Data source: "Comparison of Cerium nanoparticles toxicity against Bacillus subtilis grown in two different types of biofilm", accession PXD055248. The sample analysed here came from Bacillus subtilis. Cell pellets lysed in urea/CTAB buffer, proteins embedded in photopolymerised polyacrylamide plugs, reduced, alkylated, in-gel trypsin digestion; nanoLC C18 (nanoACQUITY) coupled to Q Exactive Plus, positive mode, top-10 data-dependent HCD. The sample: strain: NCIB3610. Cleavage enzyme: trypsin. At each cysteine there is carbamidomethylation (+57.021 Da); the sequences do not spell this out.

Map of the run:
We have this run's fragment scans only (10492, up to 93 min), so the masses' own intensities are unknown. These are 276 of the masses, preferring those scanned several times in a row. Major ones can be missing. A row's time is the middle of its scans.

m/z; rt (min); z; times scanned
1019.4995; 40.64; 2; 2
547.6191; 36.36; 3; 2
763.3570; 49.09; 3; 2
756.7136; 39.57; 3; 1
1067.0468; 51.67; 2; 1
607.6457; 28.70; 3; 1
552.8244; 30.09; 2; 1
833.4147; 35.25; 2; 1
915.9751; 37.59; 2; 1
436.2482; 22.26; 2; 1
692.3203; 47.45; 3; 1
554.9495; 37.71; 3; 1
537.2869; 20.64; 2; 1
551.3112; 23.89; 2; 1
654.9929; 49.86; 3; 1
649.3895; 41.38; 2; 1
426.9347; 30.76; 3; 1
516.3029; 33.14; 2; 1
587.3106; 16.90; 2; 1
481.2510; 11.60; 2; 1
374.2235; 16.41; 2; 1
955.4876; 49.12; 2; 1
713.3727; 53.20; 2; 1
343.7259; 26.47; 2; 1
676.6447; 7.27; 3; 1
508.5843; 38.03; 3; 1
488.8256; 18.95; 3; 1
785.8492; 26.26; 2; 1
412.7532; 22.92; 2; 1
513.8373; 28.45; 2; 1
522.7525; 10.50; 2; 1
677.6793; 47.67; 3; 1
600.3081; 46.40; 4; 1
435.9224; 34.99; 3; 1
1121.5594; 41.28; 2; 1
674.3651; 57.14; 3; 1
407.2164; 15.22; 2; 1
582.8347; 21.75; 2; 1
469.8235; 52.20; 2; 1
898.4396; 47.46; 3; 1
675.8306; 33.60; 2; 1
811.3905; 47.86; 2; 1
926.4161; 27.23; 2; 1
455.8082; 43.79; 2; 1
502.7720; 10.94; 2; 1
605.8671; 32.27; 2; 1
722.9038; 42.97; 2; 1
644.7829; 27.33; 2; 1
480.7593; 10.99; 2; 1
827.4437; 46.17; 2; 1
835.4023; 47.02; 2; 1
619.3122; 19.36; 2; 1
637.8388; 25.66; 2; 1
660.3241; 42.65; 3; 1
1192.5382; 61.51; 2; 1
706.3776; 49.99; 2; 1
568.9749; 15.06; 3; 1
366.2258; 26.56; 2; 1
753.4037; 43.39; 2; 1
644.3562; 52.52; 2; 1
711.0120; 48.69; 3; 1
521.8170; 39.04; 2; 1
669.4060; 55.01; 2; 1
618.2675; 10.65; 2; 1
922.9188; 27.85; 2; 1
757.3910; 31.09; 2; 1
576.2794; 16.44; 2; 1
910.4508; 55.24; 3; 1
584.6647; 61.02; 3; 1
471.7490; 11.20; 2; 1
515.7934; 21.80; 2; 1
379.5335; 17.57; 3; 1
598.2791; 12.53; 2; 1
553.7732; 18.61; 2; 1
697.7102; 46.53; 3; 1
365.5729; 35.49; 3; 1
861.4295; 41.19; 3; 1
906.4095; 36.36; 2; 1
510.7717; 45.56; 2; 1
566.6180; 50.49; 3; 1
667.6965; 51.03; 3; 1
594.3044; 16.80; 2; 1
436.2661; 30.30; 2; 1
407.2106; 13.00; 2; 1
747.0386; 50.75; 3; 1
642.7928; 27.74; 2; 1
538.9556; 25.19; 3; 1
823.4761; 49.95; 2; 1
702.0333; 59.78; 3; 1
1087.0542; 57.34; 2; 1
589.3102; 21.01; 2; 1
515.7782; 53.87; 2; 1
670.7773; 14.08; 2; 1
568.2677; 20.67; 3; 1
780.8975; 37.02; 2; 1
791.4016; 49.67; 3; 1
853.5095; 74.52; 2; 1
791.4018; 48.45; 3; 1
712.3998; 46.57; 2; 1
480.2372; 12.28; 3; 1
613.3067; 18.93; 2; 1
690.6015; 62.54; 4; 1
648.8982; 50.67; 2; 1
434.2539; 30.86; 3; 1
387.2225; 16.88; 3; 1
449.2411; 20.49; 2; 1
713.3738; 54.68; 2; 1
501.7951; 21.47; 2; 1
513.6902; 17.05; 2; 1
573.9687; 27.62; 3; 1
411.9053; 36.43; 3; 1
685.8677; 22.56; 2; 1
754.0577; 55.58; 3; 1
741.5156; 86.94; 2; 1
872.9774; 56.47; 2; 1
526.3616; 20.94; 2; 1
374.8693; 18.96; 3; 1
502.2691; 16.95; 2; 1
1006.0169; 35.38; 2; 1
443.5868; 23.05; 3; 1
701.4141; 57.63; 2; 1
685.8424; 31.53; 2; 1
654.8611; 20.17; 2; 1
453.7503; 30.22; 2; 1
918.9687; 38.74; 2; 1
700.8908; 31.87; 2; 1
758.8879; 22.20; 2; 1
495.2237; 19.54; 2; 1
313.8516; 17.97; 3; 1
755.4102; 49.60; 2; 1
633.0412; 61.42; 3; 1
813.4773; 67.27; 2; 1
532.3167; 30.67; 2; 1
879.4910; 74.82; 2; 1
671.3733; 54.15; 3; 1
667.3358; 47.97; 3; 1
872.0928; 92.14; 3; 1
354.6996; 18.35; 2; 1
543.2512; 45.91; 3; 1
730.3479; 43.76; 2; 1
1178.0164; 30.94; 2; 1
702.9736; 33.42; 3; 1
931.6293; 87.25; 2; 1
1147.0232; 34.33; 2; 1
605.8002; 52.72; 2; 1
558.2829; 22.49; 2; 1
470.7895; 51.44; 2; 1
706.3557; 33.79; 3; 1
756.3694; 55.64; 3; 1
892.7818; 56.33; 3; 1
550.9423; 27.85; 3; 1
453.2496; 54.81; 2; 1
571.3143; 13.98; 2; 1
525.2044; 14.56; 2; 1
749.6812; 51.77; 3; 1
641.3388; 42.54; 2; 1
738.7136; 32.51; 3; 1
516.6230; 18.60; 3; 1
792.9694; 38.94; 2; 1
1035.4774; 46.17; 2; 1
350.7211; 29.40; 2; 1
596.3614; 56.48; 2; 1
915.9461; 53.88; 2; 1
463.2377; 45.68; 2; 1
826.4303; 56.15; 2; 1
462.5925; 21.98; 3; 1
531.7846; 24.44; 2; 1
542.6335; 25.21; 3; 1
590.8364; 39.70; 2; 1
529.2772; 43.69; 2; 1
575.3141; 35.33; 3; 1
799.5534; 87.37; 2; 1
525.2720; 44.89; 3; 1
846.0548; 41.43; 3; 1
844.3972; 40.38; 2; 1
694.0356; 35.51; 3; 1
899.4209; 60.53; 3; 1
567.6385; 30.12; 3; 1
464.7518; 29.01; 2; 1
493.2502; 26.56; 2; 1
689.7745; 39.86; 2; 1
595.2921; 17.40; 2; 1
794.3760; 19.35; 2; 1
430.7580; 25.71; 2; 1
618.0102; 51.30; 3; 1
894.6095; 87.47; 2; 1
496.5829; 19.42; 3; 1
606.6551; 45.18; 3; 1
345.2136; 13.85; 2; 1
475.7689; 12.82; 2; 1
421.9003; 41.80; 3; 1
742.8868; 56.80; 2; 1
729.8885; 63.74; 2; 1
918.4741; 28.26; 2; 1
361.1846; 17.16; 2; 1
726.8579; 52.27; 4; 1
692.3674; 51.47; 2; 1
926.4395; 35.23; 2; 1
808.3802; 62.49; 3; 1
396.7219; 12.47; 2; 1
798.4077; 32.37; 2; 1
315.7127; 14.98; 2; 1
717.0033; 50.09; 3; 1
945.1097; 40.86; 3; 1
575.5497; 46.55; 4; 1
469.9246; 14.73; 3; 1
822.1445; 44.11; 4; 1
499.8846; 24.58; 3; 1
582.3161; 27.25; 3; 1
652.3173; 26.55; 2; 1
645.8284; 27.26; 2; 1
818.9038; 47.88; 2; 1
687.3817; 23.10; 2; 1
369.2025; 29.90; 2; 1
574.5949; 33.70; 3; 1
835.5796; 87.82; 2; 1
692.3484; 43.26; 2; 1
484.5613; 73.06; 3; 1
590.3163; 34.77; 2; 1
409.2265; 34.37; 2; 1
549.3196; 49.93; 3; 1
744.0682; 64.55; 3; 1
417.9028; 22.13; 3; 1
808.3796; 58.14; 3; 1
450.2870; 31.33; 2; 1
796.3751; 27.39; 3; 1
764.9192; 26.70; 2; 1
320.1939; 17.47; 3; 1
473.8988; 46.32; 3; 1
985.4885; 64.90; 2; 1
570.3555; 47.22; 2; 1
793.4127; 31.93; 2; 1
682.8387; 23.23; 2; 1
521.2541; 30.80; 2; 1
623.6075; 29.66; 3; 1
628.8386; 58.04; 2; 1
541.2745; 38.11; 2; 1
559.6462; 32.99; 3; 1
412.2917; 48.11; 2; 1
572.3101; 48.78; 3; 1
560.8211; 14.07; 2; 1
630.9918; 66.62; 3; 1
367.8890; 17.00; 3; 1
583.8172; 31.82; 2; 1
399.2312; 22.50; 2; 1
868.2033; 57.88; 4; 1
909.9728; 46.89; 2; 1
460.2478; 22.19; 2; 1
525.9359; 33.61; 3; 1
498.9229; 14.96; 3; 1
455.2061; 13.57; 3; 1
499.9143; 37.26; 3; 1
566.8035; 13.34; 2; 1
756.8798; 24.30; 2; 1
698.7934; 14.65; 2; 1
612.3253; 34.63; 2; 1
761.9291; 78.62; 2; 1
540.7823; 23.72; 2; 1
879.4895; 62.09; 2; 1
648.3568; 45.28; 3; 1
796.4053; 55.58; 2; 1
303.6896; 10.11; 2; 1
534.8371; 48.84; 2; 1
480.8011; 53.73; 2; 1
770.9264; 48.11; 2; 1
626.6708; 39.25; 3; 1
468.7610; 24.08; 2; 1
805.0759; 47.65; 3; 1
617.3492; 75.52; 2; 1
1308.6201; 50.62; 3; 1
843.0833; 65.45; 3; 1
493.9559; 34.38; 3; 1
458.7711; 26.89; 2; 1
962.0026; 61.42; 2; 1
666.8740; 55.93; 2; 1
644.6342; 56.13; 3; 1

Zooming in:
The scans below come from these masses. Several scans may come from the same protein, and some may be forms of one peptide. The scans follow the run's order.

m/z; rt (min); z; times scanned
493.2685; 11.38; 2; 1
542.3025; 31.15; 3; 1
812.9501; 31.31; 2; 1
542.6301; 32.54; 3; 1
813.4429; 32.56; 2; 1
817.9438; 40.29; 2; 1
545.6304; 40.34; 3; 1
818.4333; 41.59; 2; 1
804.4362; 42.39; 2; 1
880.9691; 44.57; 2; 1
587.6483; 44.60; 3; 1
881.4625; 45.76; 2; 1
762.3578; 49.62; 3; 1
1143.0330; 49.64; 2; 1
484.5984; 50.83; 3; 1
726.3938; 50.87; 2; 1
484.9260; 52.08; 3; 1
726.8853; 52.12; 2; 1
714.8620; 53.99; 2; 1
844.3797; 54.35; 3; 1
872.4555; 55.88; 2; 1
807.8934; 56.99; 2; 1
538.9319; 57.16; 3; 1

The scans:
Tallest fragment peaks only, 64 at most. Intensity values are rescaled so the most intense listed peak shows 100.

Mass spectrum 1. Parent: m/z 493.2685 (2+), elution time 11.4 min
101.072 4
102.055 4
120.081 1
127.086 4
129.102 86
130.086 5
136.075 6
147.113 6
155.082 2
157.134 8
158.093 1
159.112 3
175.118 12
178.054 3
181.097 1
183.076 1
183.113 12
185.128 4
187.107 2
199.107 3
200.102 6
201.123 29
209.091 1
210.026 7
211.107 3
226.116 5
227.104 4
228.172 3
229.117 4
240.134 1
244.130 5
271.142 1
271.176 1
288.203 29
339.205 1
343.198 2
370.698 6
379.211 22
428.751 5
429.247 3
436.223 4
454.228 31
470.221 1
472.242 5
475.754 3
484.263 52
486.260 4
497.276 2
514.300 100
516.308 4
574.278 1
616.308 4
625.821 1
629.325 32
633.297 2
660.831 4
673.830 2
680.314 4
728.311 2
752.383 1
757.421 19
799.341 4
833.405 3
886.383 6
Matches:
- EVKDPQ[Deamidated]LR (prob. 0.98)
Fragment matches: y1 (175.12), y2 (288.20), y4 (514.30), y5 (629.33), y6 (757.42), y6++ (379.21), y7++ (428.75), b2 (229.12), b4 (472.24), y1-NH3 (158.09), y2-NH3 (271.18), y4-NH3 (497.28), y6-NH3++ (370.70), b2-H2O (211.11), b3-H2O (339.21), b4-H2O (454.23), a1 (102.06), a2 (201.12), precursor-H2O++ (484.26), internal-PQ[Deamidated]-CO (199.11), internal-PQ[Deamidated] (227.10), internal-VK (228.17), internal-KD (244.13), internal-VKD (343.20), internal-KDPQ[Deamidated] (470.22)

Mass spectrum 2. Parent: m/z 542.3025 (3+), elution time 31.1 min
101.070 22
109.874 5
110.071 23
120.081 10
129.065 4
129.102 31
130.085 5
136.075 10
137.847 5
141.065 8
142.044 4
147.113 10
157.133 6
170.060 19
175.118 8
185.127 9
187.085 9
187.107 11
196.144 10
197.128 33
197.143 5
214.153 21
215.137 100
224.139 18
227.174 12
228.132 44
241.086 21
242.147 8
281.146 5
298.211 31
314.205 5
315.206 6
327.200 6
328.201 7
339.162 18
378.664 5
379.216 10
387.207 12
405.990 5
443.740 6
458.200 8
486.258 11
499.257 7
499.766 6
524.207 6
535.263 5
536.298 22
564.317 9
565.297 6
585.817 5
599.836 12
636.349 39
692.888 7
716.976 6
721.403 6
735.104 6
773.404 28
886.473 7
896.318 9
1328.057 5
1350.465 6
Matches:
- QLNAAIQLHAQVYR (prob. 0.99)
Fragment matches: y1 (175.12), y4 (565.30), y5 (636.35), y6 (773.40), y6++ (387.21), y7 (886.47), y7++ (443.74), y9++ (564.32), y10++ (599.84), b2 (242.15), y8-NH3++ (499.26), b2-H2O (224.14), b3-NH3 (339.16), b7-H2O (721.40), b11-H2O++ (585.82), a1 (101.07), a2 (214.15), a3 (328.20), precursor-H2O+++ (536.30), H immonium (110.07), Y immonium (136.08)

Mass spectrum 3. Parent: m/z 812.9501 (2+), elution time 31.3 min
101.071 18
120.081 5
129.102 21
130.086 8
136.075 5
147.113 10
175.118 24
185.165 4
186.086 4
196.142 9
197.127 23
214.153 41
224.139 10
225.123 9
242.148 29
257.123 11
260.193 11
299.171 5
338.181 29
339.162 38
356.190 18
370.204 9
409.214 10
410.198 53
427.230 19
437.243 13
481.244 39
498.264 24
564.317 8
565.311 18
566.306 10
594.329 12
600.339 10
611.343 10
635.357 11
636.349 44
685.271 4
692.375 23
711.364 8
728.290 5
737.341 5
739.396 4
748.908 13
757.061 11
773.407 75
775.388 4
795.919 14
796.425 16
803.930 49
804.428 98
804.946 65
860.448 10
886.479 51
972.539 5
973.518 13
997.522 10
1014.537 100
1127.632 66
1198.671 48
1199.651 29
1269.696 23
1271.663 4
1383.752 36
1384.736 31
Same neutral mass as scan 2, at another charge and at about the same time. Shared peaks include that scan's b2, y1, y4, y5, y6, y7 and y9++.
Matches:
- QLNAAIQLHAQVYR (prob. 0.99)
Fragment matches: y1 (175.12), y2 (338.18), y3 (437.24), y4 (565.31), y5 (636.35), y6 (773.41), y7 (886.48), y8 (1014.54), y9 (1127.63), y9++ (564.32), y10 (1198.67), y11 (1269.70), y11++ (635.36), y12 (1383.75), y12++ (692.38), y13++ (748.91), b2 (242.15), b3 (356.19), b4 (427.23), b5 (498.26), b6 (611.34), b7 (739.40), y8-NH3 (997.52), b2-H2O (224.14), b2-NH3 (225.12), b3-NH3 (339.16), b4-H2O (409.21), b4-NH3 (410.20), b5-NH3 (481.24), b6-NH3 (594.33), b9-NH3 (972.54), a1 (101.07), a2 (214.15), precursor-H2O++ (803.93), precursor-NH3++ (804.43), internal-NA (186.09), internal-NAA (257.12), internal-LNA (299.17), internal-LNAA (370.20), Y immonium (136.08)

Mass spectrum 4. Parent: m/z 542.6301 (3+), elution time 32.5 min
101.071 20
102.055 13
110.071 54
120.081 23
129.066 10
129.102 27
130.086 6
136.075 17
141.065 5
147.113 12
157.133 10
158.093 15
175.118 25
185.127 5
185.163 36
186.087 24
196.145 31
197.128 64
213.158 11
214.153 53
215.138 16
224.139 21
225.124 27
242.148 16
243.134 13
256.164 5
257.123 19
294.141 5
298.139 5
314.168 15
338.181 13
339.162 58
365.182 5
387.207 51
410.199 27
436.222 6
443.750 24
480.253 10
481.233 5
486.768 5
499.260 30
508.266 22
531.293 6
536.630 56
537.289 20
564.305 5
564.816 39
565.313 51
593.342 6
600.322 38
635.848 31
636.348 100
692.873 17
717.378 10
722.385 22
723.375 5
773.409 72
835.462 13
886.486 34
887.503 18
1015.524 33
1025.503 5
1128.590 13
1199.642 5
Against scan 2, this peptide measures about 0.98 Da heavier. Shared peaks include that scan's b2, y1, y5, y6, y6++, y7 and y7++. Moved by the same mass, divided by the ion's charge: that scan's y9++ to 564.82, y10++ to 600.32.
Matches:
- QLNAAIQ[Deamidated]LHAQVYR (prob. 0.99)
Fragment matches: y1 (175.12), y2 (338.18), y4 (565.31), y5 (636.35), y6 (773.41), y6++ (387.21), y7 (886.49), y7++ (443.75), y8 (1015.52), y8++ (508.27), y9++ (564.82), y10 (1199.64), y10++ (600.32), y11++ (635.85), y12++ (692.87), b2 (242.15), b10++ (531.29), y1-NH3 (158.09), b2-H2O (224.14), b2-NH3 (225.12), b3-NH3 (339.16), b4-NH3 (410.20), b5-H2O (480.25), b5-NH3 (481.23), b6-H2O (593.34), b7-H2O (722.39), b7-NH3 (723.38), b8-H2O (835.46), b9-H2O++ (486.77), b13-H2O++ (717.38), a1 (101.07), a2 (214.15), precursor-H2O+++ (536.63), internal-AI-CO (157.13), internal-AI (185.13), internal-NA (186.09), internal-IQ[Deamidated]-CO (215.14), internal-IQ[Deamidated] (243.13), internal-AAI (256.16), internal-NAA (257.12), internal-AIQ[Deamidated] (314.17), H immonium (110.07), Y immonium (136.08)

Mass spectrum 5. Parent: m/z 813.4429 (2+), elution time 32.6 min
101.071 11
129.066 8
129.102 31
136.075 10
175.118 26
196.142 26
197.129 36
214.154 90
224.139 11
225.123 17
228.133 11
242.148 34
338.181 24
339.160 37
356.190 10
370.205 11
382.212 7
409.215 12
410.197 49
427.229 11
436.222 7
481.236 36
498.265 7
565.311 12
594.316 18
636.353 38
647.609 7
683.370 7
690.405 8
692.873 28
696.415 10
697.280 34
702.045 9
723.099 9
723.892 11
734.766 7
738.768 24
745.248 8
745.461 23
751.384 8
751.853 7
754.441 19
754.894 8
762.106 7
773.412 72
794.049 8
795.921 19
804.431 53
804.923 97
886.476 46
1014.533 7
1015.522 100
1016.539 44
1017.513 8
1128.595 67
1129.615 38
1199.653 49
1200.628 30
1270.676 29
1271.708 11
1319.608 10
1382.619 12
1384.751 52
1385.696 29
Same neutral mass as scan 4, in a different charge state and at about the same time. Shared peaks include scan 4's y2, y4, y5, y6, y7, y8, y10 and y12++.
Matches:
- QLNAAIQ[Deamidated]LHAQVYR (prob. 0.99)
Fragment matches: y1 (175.12), y2 (338.18), y4 (565.31), y5 (636.35), y6 (773.41), y7 (886.48), y8 (1015.52), y9 (1128.60), y10 (1199.65), y11 (1270.68), y12 (1384.75), y12++ (692.87), b2 (242.15), b3 (356.19), b4 (427.23), b5 (498.27), b2-H2O (224.14), b2-NH3 (225.12), b3-NH3 (339.16), b4-H2O (409.22), b4-NH3 (410.20), b5-NH3 (481.24), b6-NH3 (594.32), a1 (101.07), a2 (214.15), precursor-H2O++ (804.43), precursor-NH3++ (804.92), internal-LN (228.13), internal-LNAA (370.21), Y immonium (136.08)

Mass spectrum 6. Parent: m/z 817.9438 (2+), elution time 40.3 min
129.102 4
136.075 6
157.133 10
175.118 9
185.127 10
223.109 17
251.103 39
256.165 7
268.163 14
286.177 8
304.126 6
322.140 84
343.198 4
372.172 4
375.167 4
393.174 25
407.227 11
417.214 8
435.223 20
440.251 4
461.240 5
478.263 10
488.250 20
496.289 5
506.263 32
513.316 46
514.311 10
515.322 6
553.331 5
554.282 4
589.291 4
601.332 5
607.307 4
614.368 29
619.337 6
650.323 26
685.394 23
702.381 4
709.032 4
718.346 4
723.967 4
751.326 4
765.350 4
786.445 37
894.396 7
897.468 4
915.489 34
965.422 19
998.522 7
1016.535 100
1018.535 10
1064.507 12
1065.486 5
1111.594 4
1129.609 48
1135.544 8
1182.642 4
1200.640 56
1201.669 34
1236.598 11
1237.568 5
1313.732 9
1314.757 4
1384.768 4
Matches:
- SYAIAITETATPQLR (prob. 0.99)
Fragment matches: y1 (175.12), y4 (513.32), y5 (614.37), y6 (685.39), y7 (786.45), y8 (915.49), y9 (1016.54), y10 (1129.61), y11 (1200.64), y12 (1313.73), y13 (1384.77), b2 (251.10), b3 (322.14), b4 (435.22), b5 (506.26), b6 (619.34), y4-NH3 (496.29), y8-H2O (897.47), y9-H2O (998.52), y10-H2O (1111.59), y11-H2O (1182.64), b3-H2O (304.13), b4-H2O (417.21), b5-H2O (488.25), b6-H2O (601.33), b7-H2O (702.38), a2 (223.11), a4 (407.23), a5 (478.26), internal-AI-CO (157.13), internal-AI (185.13), internal-AIA (256.17), internal-TPQL (440.25), Y immonium (136.08)
Likely also present: ATILTAVAEDPTGYGR, 2+, precursor 817.92. Ions: b3 (286.18), y6 (650.32), y7 (765.35), y8 (894.40)

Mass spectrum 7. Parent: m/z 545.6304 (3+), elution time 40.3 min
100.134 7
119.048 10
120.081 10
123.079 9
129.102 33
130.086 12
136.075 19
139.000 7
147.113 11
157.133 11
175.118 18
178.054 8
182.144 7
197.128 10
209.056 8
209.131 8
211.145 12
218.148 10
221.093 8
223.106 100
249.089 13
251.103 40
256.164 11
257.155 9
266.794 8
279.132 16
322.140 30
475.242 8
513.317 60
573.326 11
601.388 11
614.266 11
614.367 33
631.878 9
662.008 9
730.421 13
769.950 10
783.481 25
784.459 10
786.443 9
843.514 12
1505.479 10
Same neutral mass as scan 6, at another charge and at about the same time. The peaks in common include scan 6's b2, b3, y1, y4, y5 and y7.
Matches:
- SYAIAITETATPQLR (prob. 0.90)
Fragment matches: y1 (175.12), y4 (513.32), y5 (614.37), y7 (786.44), b2 (251.10), b3 (322.14), a2 (223.11), internal-AIA (256.16), Y immonium (136.08)

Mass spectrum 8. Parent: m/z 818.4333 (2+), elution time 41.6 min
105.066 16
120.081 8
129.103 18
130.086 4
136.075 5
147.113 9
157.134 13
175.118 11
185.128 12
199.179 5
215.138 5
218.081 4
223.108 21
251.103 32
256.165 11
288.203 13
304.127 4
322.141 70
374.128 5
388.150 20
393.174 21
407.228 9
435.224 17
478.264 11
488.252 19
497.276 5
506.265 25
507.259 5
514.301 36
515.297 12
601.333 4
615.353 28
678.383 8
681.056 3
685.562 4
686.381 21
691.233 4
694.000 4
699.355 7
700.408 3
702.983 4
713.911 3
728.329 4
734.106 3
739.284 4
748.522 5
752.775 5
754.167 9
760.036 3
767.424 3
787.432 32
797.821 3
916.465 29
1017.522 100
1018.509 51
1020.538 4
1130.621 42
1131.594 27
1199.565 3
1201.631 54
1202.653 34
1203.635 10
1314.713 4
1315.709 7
Against scan 6, this peptide measures about 0.98 Da heavier. Shared peaks include scan 6's b2, b3, b4, b5 and y1. Shifted by that mass: that scan's y4 to 514.30, y5 to 615.35, y6 to 686.38, y7 to 787.43, y8 to 916.47.
Matches:
- SYAIAITETATPQ[Deamidated]LR (prob. 0.95)
Fragment matches: y1 (175.12), y2 (288.20), y4 (514.30), y5 (615.35), y6 (686.38), y7 (787.43), y8 (916.47), y9 (1017.52), y10 (1130.62), y11 (1201.63), y11++ (601.33), y12 (1314.71), b2 (251.10), b3 (322.14), b4 (435.22), b5 (506.27), y4-NH3 (497.28), b3-H2O (304.13), b5-H2O (488.25), a2 (223.11), a4 (407.23), a5 (478.26), internal-AI-CO (157.13), internal-AI (185.13), internal-IT (215.14), internal-AIA (256.17), Y immonium (136.08)

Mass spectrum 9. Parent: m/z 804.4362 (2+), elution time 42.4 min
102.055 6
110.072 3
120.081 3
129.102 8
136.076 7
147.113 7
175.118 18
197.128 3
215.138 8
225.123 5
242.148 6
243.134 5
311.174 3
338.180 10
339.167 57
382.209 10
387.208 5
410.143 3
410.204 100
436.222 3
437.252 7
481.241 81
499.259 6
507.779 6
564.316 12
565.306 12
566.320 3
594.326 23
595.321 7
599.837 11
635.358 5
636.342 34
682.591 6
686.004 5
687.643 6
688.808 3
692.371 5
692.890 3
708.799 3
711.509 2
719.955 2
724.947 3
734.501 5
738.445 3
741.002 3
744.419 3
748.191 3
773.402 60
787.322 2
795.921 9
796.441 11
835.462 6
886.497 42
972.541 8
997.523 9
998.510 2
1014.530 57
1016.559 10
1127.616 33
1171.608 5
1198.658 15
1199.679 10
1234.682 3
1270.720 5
Relative to scan 3, the neutral mass is about 17.03 Da lighter. Shared peaks include that scan's y6, y7, y8, y9, y9++, y10, y11++ and y12++. Shifted by that mass: that scan's b2 to 225.12, b3 to 339.17, b4 to 410.20, b5 to 481.24, b6 to 594.33.
Matches:
- [Gln->pyro-Glu]-QLNAAIQLHAQVYR (prob. 0.99)
Fragment matches: y1 (175.12), y2 (338.18), y3 (437.25), y4 (565.31), y5 (636.34), y6 (773.40), y7 (886.50), y8 (1014.53), y8++ (507.78), y9 (1127.62), y9++ (564.32), y10 (1198.66), y10++ (599.84), y11++ (635.36), y12++ (692.37), b2 (225.12), b3 (339.17), b4 (410.20), b5 (481.24), b6 (594.33), b8 (835.46), b9 (972.54), b11 (1171.61), y8-NH3 (997.52), y8-NH3++ (499.26), a2 (197.13), a3 (311.17), a4 (382.21), precursor-NH3++ (795.92), internal-IQ (242.15), H immonium (110.07), Y immonium (136.08)

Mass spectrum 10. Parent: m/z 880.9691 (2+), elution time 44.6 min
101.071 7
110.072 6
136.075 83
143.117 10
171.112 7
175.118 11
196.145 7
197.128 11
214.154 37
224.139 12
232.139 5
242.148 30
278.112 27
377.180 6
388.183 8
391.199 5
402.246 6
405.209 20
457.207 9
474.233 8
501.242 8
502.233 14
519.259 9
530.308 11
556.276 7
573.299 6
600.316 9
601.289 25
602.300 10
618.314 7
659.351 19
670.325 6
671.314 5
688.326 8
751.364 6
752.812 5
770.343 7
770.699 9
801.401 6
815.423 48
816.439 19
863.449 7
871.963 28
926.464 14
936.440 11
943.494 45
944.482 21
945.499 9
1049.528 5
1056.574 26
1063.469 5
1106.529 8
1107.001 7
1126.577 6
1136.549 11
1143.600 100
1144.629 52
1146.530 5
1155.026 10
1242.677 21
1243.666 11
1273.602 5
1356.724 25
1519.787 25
Matches:
- QLYNVSIQGVEQNLR (prob. 0.99)
Fragment matches: y1 (175.12), y3 (402.25), y4 (530.31), y5 (659.35), y7 (815.42), y8 (943.49), y9 (1056.57), y10 (1143.60), y11 (1242.68), y12 (1356.72), y13 (1519.79), b2 (242.15), b3 (405.21), b4 (519.26), b5 (618.31), y8-NH3 (926.46), y10-NH3 (1126.58), b2-H2O (224.14), b3-NH3 (388.18), b4-H2O (501.24), b4-NH3 (502.23), b5-H2O (600.32), b5-NH3 (601.29), b6-NH3 (688.33), b7-NH3 (801.40), a1 (101.07), a2 (214.15), precursor-H2O++ (871.96), internal-YN (278.11), internal-YNV (377.18), internal-LYN (391.20), Y immonium (136.08)

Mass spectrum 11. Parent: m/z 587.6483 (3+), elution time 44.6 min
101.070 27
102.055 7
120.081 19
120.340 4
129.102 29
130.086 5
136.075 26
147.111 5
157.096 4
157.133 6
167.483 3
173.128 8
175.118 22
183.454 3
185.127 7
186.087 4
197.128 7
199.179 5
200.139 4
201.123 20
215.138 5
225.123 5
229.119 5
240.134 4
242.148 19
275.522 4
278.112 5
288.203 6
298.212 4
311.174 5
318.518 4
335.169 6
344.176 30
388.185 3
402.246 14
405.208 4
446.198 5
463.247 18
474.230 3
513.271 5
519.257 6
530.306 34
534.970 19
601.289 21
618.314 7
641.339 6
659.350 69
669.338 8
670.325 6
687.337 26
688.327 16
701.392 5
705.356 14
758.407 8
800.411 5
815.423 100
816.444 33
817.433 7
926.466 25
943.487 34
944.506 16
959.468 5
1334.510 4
Same neutral mass as scan 10, at another charge and at about the same time. Recurring here: scan 10's b4, b5, y1, y3, y4, y5, y7 and y8.
Matches:
- QLYNVSIQGVEQNLR (prob. 0.99)
Fragment matches: y1 (175.12), y2 (288.20), y3 (402.25), y4 (530.31), y5 (659.35), y6 (758.41), y7 (815.42), y8 (943.49), b2 (242.15), b3 (405.21), b4 (519.26), b5 (618.31), b6 (705.36), y4-NH3 (513.27), y5-H2O (641.34), y8-NH3 (926.47), y8-H2O++ (463.25), b2-NH3 (225.12), b3-NH3 (388.19), b5-NH3 (601.29), b6-H2O (687.34), b6-NH3 (688.33), b7-H2O (800.41), a1 (101.07), internal-GV-CO (129.10), internal-GV (157.10), internal-SI-CO (173.13), internal-QG (186.09), internal-SI (201.12), internal-YN (278.11), E immonium (102.06), Y immonium (136.08)

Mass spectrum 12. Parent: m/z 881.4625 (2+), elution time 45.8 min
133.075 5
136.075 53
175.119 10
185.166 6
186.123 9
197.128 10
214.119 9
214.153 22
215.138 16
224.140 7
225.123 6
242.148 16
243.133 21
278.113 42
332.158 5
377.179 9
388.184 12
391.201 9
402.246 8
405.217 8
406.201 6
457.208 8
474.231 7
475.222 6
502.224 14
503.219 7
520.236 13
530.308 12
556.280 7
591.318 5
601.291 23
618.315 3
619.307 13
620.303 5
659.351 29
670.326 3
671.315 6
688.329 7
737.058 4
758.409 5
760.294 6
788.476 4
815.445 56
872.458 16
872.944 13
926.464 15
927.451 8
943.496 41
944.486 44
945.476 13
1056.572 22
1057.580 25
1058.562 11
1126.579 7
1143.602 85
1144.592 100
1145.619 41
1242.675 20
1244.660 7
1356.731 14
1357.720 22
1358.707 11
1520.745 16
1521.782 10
Relative to scan 10, this peptide measures about 0.99 Da heavier. Recurring here: that scan's y3, y4, y5, y8, y9, y10, y11 and y12. Shifted by that mass: that scan's b2 to 243.13, b3 to 406.20, b4 to 520.24, b5 to 619.31.
Matches:
- Q[Deamidated]LYNVSIQGVEQNLR (prob. 0.55)
- QLYN[Deamidated]VSIQGVEQNLR (prob. 0.40)
The peaks do not settle the modification site.
Fragment matches (best match): y1 (175.12), y3 (402.25), y4 (530.31), y5 (659.35), y6 (758.41), y7 (815.45), y8 (943.50), y9 (1056.57), y10 (1143.60), y11 (1242.68), y12 (1356.73), b2 (243.13), b3 (406.20), b4 (520.24), b5 (619.31), y8-NH3 (926.46), y10-NH3 (1126.58), b2-H2O (225.12), b3-H2O (388.18), b4-H2O (502.22), b4-NH3 (503.22), b5-H2O (601.29), b6-H2O (688.33), a2 (215.14), precursor-H2O++ (872.46), precursor-NH3++ (872.94), internal-NV-CO (186.12), internal-NV (214.12), internal-IQ-CO (214.15), internal-IQ (242.15), internal-YN (278.11), internal-YNV (377.18), Y immonium (136.08), y9 M+1 (1057.58)

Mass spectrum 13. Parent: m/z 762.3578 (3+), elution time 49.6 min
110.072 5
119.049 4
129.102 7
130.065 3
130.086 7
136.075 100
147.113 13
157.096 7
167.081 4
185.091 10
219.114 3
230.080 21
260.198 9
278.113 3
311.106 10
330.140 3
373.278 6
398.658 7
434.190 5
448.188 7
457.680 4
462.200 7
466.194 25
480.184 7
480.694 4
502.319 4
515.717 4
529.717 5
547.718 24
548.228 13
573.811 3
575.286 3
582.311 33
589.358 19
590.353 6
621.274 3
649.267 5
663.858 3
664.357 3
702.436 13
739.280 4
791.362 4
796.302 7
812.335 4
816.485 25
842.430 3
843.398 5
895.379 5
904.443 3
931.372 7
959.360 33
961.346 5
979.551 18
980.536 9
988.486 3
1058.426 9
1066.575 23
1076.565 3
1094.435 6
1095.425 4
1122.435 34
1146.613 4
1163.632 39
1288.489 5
Matches:
- YM[Oxidation]YQHGYYPSYNLSELLK (prob. 0.99)
Fragment matches: y1 (147.11), y2 (260.20), y3 (373.28), y4 (502.32), y5 (589.36), y6 (702.44), y7 (816.49), y8 (979.55), y9 (1066.58), y10 (1163.63), y10++ (582.31), y11++ (663.86), y14++ (842.43), b2 (311.11), b5 (739.28), b6 (796.30), b6++ (398.66), b7 (959.36), b7++ (480.18), b8 (1122.44), y1-H2O (129.10), y1-NH3 (130.09), y10-NH3 (1146.61), y10-NH3++ (573.81), b7-CH4SO (895.38), b10-H2O (1288.49), a7 (931.37), a8 (1094.44), internal-PS-CO (157.10), internal-PS-H2O (167.08), internal-PS (185.09), internal-YN (278.11), internal-PSYN (462.20), internal-PSYNL (575.29), H immonium (110.07), Y immonium (136.08), y11++ M+1 (664.36)

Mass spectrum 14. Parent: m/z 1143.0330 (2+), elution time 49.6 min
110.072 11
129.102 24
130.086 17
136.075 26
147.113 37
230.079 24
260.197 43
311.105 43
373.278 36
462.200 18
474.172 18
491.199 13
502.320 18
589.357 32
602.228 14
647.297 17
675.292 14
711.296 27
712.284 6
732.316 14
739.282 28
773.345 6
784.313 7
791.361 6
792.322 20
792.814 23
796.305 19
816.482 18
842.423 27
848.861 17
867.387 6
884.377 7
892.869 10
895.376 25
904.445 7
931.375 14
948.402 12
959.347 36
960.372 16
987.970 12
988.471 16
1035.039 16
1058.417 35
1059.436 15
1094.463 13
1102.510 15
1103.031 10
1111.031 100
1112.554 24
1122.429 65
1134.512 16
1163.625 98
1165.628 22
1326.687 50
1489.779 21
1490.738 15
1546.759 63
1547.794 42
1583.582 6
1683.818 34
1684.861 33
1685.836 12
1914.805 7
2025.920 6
The same neutral mass as scan 13, at another charge and at about the same time. Shared peaks include scan 13's y1, y2, y3, y4, y5, y7, y10 and y14++.
Matches:
- YM[Oxidation]YQHGYYPSYNLSELLK (prob. 0.99)
Fragment matches: y1 (147.11), y2 (260.20), y3 (373.28), y4 (502.32), y5 (589.36), y7 (816.48), y10 (1163.63), y11 (1326.69), y12 (1489.78), y13 (1546.76), y14 (1683.82), y14++ (842.42), y16++ (987.97), b2 (311.11), b3 (474.17), b4 (602.23), b5 (739.28), b6 (796.31), b8 (1122.43), b12++ (792.32), b13++ (848.86), y1-H2O (129.10), y1-NH3 (130.09), b5-CH4SO (675.29), b7-CH4SO (895.38), a5 (711.30), precursor-CH4SO++ (1111.03), precursor-NH3++ (1134.51), internal-PSYN (462.20), H immonium (110.07), Y immonium (136.08), y16++ M+1 (988.47)

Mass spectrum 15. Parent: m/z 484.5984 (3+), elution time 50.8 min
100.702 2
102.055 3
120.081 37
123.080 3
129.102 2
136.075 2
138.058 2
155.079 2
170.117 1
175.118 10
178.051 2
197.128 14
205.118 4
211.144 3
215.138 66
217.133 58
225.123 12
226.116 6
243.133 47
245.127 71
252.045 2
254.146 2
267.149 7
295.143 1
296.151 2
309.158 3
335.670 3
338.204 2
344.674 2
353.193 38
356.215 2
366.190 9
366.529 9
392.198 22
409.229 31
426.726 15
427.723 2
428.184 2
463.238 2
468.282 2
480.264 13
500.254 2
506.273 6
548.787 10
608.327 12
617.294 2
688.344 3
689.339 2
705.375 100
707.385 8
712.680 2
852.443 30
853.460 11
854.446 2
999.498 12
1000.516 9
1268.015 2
Matches:
- ELLPFFPQAPHR (prob. 0.99)
Fragment matches: y1 (175.12), y3 (409.23), y3++ (205.12), y4 (480.26), y5 (608.33), y6 (705.38), y6++ (353.19), y7 (852.44), y7++ (426.73), y8 (999.50), y8++ (500.25), y9++ (548.79), y9+++ (366.19), b2 (243.13), b3 (356.22), y3-NH3 (392.20), y4-NH3 (463.24), y5-NH3++ (296.15), y6-NH3 (688.34), y6-NH3++ (344.67), b2-H2O (225.12), b3-H2O (338.20), a1 (102.06), a2 (215.14), internal-LP (211.14), internal-PF-CO (217.13), internal-PQ (226.12), internal-PF (245.13), internal-FF-CO (267.15), internal-FF (295.14), F immonium (120.08)

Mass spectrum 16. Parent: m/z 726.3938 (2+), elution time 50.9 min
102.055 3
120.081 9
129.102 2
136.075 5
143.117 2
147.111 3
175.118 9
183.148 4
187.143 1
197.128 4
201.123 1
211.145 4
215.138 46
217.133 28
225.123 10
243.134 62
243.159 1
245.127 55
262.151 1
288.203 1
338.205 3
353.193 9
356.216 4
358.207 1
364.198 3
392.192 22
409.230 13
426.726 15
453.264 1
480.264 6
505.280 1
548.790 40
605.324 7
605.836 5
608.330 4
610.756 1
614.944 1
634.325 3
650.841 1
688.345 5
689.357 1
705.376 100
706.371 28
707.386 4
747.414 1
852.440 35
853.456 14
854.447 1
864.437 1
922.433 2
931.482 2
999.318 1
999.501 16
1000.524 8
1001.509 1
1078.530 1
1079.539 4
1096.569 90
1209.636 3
Same neutral mass as scan 15, in a different charge state and at about the same time. The peaks in common include scan 15's y4, y5, y6, y6++, y7, y7++, y8 and y9++.
Matches:
- ELLPFFPQAPHR (prob. 0.99)
Fragment matches: y1 (175.12), y3 (409.23), y4 (480.26), y5 (608.33), y6 (705.38), y6++ (353.19), y7 (852.44), y7++ (426.73), y8 (999.50), y9 (1096.57), y9++ (548.79), y10 (1209.64), y10++ (605.32), b2 (243.13), b3 (356.22), b4 (453.26), b6 (747.41), y6-NH3 (688.35), y9-NH3 (1079.54), b2-H2O (225.12), b3-H2O (338.21), a1 (102.06), a2 (215.14), internal-LP-CO (183.15), internal-LP (211.15), internal-PF-CO (217.13), internal-PF (245.13), internal-LPFF (505.28), F immonium (120.08)

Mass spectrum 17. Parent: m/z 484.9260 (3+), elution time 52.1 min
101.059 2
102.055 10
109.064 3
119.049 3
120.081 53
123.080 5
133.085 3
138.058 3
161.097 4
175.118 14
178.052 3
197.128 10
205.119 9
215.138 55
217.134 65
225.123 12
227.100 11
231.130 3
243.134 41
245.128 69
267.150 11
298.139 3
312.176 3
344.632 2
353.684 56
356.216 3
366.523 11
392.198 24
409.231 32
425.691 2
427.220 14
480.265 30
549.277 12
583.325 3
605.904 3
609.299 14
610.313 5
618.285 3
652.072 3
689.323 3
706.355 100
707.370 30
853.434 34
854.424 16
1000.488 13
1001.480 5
Relative to scan 15, this peptide measures about 0.98 Da heavier. The peaks in common include scan 15's b2, b3, y1, y3, y3++ and y4. Moved by the same mass, divided by the ion's charge: scan 15's y5 to 609.30, y6 to 706.36, y6++ to 353.68, y7 to 853.43, y7++ to 427.22.
Matches:
- ELLPFFPQ[Deamidated]APHR (prob. 0.99)
Fragment matches: y1 (175.12), y2 (312.18), y3 (409.23), y3++ (205.12), y4 (480.27), y5 (609.30), y6 (706.36), y6++ (353.68), y7 (853.43), y7++ (427.22), y8 (1000.49), y9++ (549.28), y9+++ (366.52), b2 (243.13), b3 (356.22), y3-NH3 (392.20), b2-H2O (225.12), a1 (102.06), a2 (215.14), internal-PF-CO (217.13), internal-PQ[Deamidated] (227.10), internal-PF (245.13), internal-PQ[Deamidated]A (298.14), internal-PFFPQ[Deamidated] (618.29), internal-PFFPQ[Deamidated]A (689.32), F immonium (120.08)

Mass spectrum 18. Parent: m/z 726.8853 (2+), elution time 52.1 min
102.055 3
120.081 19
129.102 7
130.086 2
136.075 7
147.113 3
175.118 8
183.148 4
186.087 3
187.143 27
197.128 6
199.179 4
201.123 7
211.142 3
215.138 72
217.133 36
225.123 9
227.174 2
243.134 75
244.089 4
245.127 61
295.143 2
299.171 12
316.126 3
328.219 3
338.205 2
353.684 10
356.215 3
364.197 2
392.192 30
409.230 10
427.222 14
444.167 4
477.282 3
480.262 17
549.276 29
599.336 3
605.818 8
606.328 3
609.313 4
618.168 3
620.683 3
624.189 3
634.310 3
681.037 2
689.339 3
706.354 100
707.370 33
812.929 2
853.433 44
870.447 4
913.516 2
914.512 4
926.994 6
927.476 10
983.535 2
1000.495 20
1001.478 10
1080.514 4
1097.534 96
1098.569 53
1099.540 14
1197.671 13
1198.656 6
The same neutral mass as scan 17, at another charge and at about the same time. Recurring here: scan 17's y4, y5, y6, y6++, y7, y7++, y8 and y9++.
Matches:
- ELLPFFPQ[Deamidated]APHR (prob. 0.99)
Fragment matches: y1 (175.12), y3 (409.23), y4 (480.26), y5 (609.31), y6 (706.35), y6++ (353.68), y7 (853.43), y7++ (427.22), y8 (1000.50), y9 (1097.53), y9++ (549.28), y10++ (605.82), b2 (243.13), b3 (356.22), y6-NH3 (689.34), y9-NH3 (1080.51), b2-H2O (225.12), b3-H2O (338.21), a1 (102.06), a2 (215.14), a3 (328.22), internal-LP-CO (183.15), internal-LL-CO (199.18), internal-LP (211.14), internal-PF-CO (217.13), internal-LL (227.17), internal-PF (245.13), internal-FF (295.14), internal-PFF (392.19), F immonium (120.08)

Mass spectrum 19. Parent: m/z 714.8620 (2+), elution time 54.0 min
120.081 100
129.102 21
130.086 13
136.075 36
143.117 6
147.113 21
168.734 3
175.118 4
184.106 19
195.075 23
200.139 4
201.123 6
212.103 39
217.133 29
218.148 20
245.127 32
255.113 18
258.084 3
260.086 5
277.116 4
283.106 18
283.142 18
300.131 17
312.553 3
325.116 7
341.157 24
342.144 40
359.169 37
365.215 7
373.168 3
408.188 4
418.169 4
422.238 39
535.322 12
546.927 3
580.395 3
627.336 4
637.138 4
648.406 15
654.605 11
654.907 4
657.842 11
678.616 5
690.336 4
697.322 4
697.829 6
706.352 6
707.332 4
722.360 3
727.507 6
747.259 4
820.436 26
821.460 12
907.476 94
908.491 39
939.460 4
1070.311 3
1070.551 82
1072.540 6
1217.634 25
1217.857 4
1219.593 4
Matches:
- NPFYSGDLLGFAK (prob. 0.99)
Fragment matches: y1 (147.11), y2 (218.15), y3 (365.22), y4 (422.24), y5 (535.32), y6 (648.41), y9 (907.48), y10 (1070.55), y11 (1217.63), y12++ (657.84), b2 (212.10), b3 (359.17), y1-H2O (129.10), y1-NH3 (130.09), y2-H2O (200.14), y2-NH3 (201.12), b2-NH3 (195.08), b3-H2O (341.16), b3-NH3 (342.14), a2 (184.11), precursor-NH3++ (706.35), internal-PF-CO (217.13), internal-PF (245.13), internal-SGD (260.09), internal-SGDL (373.17), internal-PFY (408.19), F immonium (120.08), Y immonium (136.08)

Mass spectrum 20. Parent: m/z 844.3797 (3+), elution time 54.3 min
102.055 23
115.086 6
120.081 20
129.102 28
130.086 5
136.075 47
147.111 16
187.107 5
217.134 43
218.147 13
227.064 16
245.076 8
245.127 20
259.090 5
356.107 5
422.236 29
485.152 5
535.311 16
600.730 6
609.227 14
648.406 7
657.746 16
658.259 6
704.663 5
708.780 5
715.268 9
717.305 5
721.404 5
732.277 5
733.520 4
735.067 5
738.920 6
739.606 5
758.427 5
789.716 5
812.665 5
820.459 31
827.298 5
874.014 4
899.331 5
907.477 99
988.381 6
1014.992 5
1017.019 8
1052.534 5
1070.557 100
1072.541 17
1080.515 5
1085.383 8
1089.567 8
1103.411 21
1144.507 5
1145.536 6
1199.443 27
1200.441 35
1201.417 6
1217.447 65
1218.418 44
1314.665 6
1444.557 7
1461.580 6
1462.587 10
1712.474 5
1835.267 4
Relative to scan 19, the neutral mass is about 1102.41 Da heavier. Shared peaks include scan 19's y1, y2, y4, y5, y6, y9 and y10. Moved by the same mass: scan 19's b3 to 1461.58 (b12 here).
Matches:
- EDEEEERADNPFYSGDLLGFAK (prob. 0.99)
Fragment matches: y1 (147.11), y2 (218.15), y4 (422.24), y5 (535.31), y6 (648.41), y8 (820.46), y9 (907.48), y10 (1070.56), y12 (1314.67), y18++ (1014.99), b2 (245.08), b8 (988.38), b9 (1103.41), b10 (1217.45), b10++ (609.23), b11++ (657.75), b12 (1461.58), y1-H2O (129.10), y1-NH3 (130.09), y10-H2O (1052.53), b2-H2O (227.06), b3-H2O (356.11), b4-H2O (485.15), b7-H2O (899.33), b9-H2O (1085.38), b10-H2O (1199.44), b10-NH3 (1200.44), b12-NH3 (1444.56), a1 (102.06), internal-PF-CO (217.13), internal-PF (245.13), internal-EE (259.09), F immonium (120.08), Y immonium (136.08)

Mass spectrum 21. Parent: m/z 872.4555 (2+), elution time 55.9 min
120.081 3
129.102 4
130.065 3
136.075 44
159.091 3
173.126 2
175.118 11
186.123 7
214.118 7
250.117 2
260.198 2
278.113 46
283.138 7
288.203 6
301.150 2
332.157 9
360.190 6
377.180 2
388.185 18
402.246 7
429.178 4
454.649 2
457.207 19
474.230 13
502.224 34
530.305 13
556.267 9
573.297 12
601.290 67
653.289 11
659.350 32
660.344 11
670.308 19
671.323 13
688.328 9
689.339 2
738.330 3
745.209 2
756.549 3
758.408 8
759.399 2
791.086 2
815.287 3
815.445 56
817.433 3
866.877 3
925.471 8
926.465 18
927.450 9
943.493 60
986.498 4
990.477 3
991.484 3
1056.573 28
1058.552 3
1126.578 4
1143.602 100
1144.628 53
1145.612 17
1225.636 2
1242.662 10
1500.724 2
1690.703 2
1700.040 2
Relative to scan 11, this peptide measures about 17.03 Da lighter. Shared peaks include scan 11's y1, y2, y3, y4, y5, y6 and y8. Shifted by that mass: that scan's b3 to 388.19, b4 to 502.22, b5 to 601.29, b6 to 688.33.
Matches:
- [Gln->pyro-Glu]-QLYNVSIQGVEQNLR (prob. 0.99)
Fragment matches: y1 (175.12), y2 (288.20), y3 (402.25), y4 (530.31), y5 (659.35), y6 (758.41), y7 (815.45), y8 (943.49), y9 (1056.57), y10 (1143.60), y11 (1242.66), b3 (388.19), b4 (502.22), b5 (601.29), b6 (688.33), b9 (986.50), y8-H2O (925.47), y8-NH3 (926.47), y10-NH3 (1126.58), y11-NH3 (1225.64), b6-H2O (670.31), a3 (360.19), a4 (474.23), a5 (573.30), internal-NV-CO (186.12), internal-NV (214.12), internal-YN-CO (250.12), internal-YN (278.11), internal-NVS-H2O (283.14), internal-NVS (301.15), internal-YNV (377.18), Y immonium (136.08)

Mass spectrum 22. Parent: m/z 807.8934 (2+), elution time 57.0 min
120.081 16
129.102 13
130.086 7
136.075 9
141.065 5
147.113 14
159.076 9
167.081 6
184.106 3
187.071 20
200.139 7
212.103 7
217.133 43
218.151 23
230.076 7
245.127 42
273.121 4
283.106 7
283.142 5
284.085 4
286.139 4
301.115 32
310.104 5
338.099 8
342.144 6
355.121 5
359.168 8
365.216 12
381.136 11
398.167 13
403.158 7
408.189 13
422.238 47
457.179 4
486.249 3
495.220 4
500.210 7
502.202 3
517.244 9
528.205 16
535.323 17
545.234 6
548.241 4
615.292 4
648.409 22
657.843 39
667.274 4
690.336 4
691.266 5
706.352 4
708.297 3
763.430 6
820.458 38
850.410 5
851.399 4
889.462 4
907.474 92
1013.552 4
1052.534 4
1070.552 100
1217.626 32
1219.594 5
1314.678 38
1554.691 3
Compared with scan 19, the neutral mass is about 186.06 Da heavier. Recurring here: that scan's y3, y4, y5, y6, y9, y10, y11 and y12++. Shifted by that mass: that scan's b2 to 398.17 (b4 here), b3 to 545.23 (b5 here).
Matches:
- ADNPFYSGDLLGFAK (prob. 0.99)
Fragment matches: y1 (147.11), y2 (218.15), y3 (365.22), y4 (422.24), y5 (535.32), y6 (648.41), y7 (763.43), y8 (820.46), y9 (907.47), y10 (1070.55), y11 (1217.63), y12 (1314.68), y12++ (657.84), b2 (187.07), b3 (301.12), b4 (398.17), b5 (545.23), b6 (708.30), y1-H2O (129.10), y1-NH3 (130.09), y2-H2O (200.14), y9-H2O (889.46), y10-H2O (1052.53), y13-NH3++ (706.35), b3-H2O (283.11), b3-NH3 (284.09), b4-NH3 (381.14), b5-NH3 (528.21), b6-NH3 (691.27), a2 (159.08), a3 (273.12), a5 (517.24), internal-NP-CO (184.11), internal-NP (212.10), internal-PF-CO (217.13), internal-DN (230.08), internal-PF (245.13), internal-GDL (286.14), internal-PFY (408.19), internal-PFYS (495.22), internal-PFYSGD (667.27), F immonium (120.08), Y immonium (136.08)

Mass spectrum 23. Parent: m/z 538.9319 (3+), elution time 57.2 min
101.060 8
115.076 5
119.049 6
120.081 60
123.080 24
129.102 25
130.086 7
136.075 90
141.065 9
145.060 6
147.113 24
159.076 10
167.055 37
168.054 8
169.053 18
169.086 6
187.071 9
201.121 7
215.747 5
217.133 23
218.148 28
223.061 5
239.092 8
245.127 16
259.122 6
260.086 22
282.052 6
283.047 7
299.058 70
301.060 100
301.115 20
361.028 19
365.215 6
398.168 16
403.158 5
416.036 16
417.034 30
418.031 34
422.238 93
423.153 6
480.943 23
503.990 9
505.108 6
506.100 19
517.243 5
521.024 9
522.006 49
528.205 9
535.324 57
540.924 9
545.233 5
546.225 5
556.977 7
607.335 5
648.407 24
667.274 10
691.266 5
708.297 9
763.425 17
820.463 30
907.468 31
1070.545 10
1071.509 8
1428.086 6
Same neutral mass as scan 22, at another charge and at about the same time. Recurring here: scan 22's y2, y3, y4, y5, y6, y7, y8 and y10.
Matches:
- ADNPFYSGDLLGFAK (prob. 0.99)
Fragment matches: y1 (147.11), y2 (218.15), y3 (365.22), y4 (422.24), y5 (535.32), y6 (648.41), y7 (763.43), y8 (820.46), y10 (1070.55), b2 (187.07), b3 (301.12), b4 (398.17), b5 (545.23), b6 (708.30), y1-H2O (129.10), y1-NH3 (130.09), y2-NH3 (201.12), b5-NH3 (528.21), b6-NH3 (691.27), a2 (159.08), a5 (517.24), internal-SG (145.06), internal-PF-CO (217.13), internal-PF (245.13), internal-SGD (260.09), internal-YSGD (423.15), internal-PFYSGD (667.27), F immonium (120.08), Y immonium (136.08)

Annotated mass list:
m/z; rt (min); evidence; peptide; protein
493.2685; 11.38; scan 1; EVKDPQ[Deamidated]LR; cotF
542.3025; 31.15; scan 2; QLNAAIQLHAQVYR; cotF
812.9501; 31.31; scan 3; QLNAAIQLHAQVYR; cotF
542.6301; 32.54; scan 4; QLNAAIQ[Deamidated]LHAQVYR; cotF
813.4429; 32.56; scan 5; QLNAAIQ[Deamidated]LHAQVYR; cotF
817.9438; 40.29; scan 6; SYAIAITETATPQLR; cotF
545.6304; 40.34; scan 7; SYAIAITETATPQLR; cotF
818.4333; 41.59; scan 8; SYAIAITETATPQ[Deamidated]LR; cotF
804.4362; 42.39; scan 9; [Gln->pyro-Glu]-QLNAAIQLHAQVYR; cotF
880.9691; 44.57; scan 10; QLYNVSIQGVEQNLR; cotF
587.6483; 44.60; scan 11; QLYNVSIQGVEQNLR; cotF
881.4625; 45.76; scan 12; Q[Deamidated]LYNVSIQGVEQNLR (site uncertain); cotF
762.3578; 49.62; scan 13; YM[Oxidation]YQHGYYPSYNLSELLK; cotF
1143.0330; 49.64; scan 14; YM[Oxidation]YQHGYYPSYNLSELLK; cotF
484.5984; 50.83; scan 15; ELLPFFPQAPHR; cotF
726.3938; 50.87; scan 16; ELLPFFPQAPHR; cotF
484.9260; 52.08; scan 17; ELLPFFPQ[Deamidated]APHR; cotF
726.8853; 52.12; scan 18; ELLPFFPQ[Deamidated]APHR; cotF
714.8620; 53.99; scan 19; NPFYSGDLLGFAK; cotF
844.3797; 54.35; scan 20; EDEEEERADNPFYSGDLLGFAK; cotF
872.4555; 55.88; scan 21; [Gln->pyro-Glu]-QLYNVSIQGVEQNLR; cotF
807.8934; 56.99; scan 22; ADNPFYSGDLLGFAK; cotF
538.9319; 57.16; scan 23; ADNPFYSGDLLGFAK; cotF

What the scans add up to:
- Scans 1, 2, 3, 4, 5, 6, 7, 8, 9, 10, 11, 12, 13, 14, 15, 16, 17, 18, 19, 20, 21, 22 and 23: 9 peptides of Spore coat protein F (cotF, P23261). These scans cover residues 35-91, 96-110 and 116-147 of its 160 residues.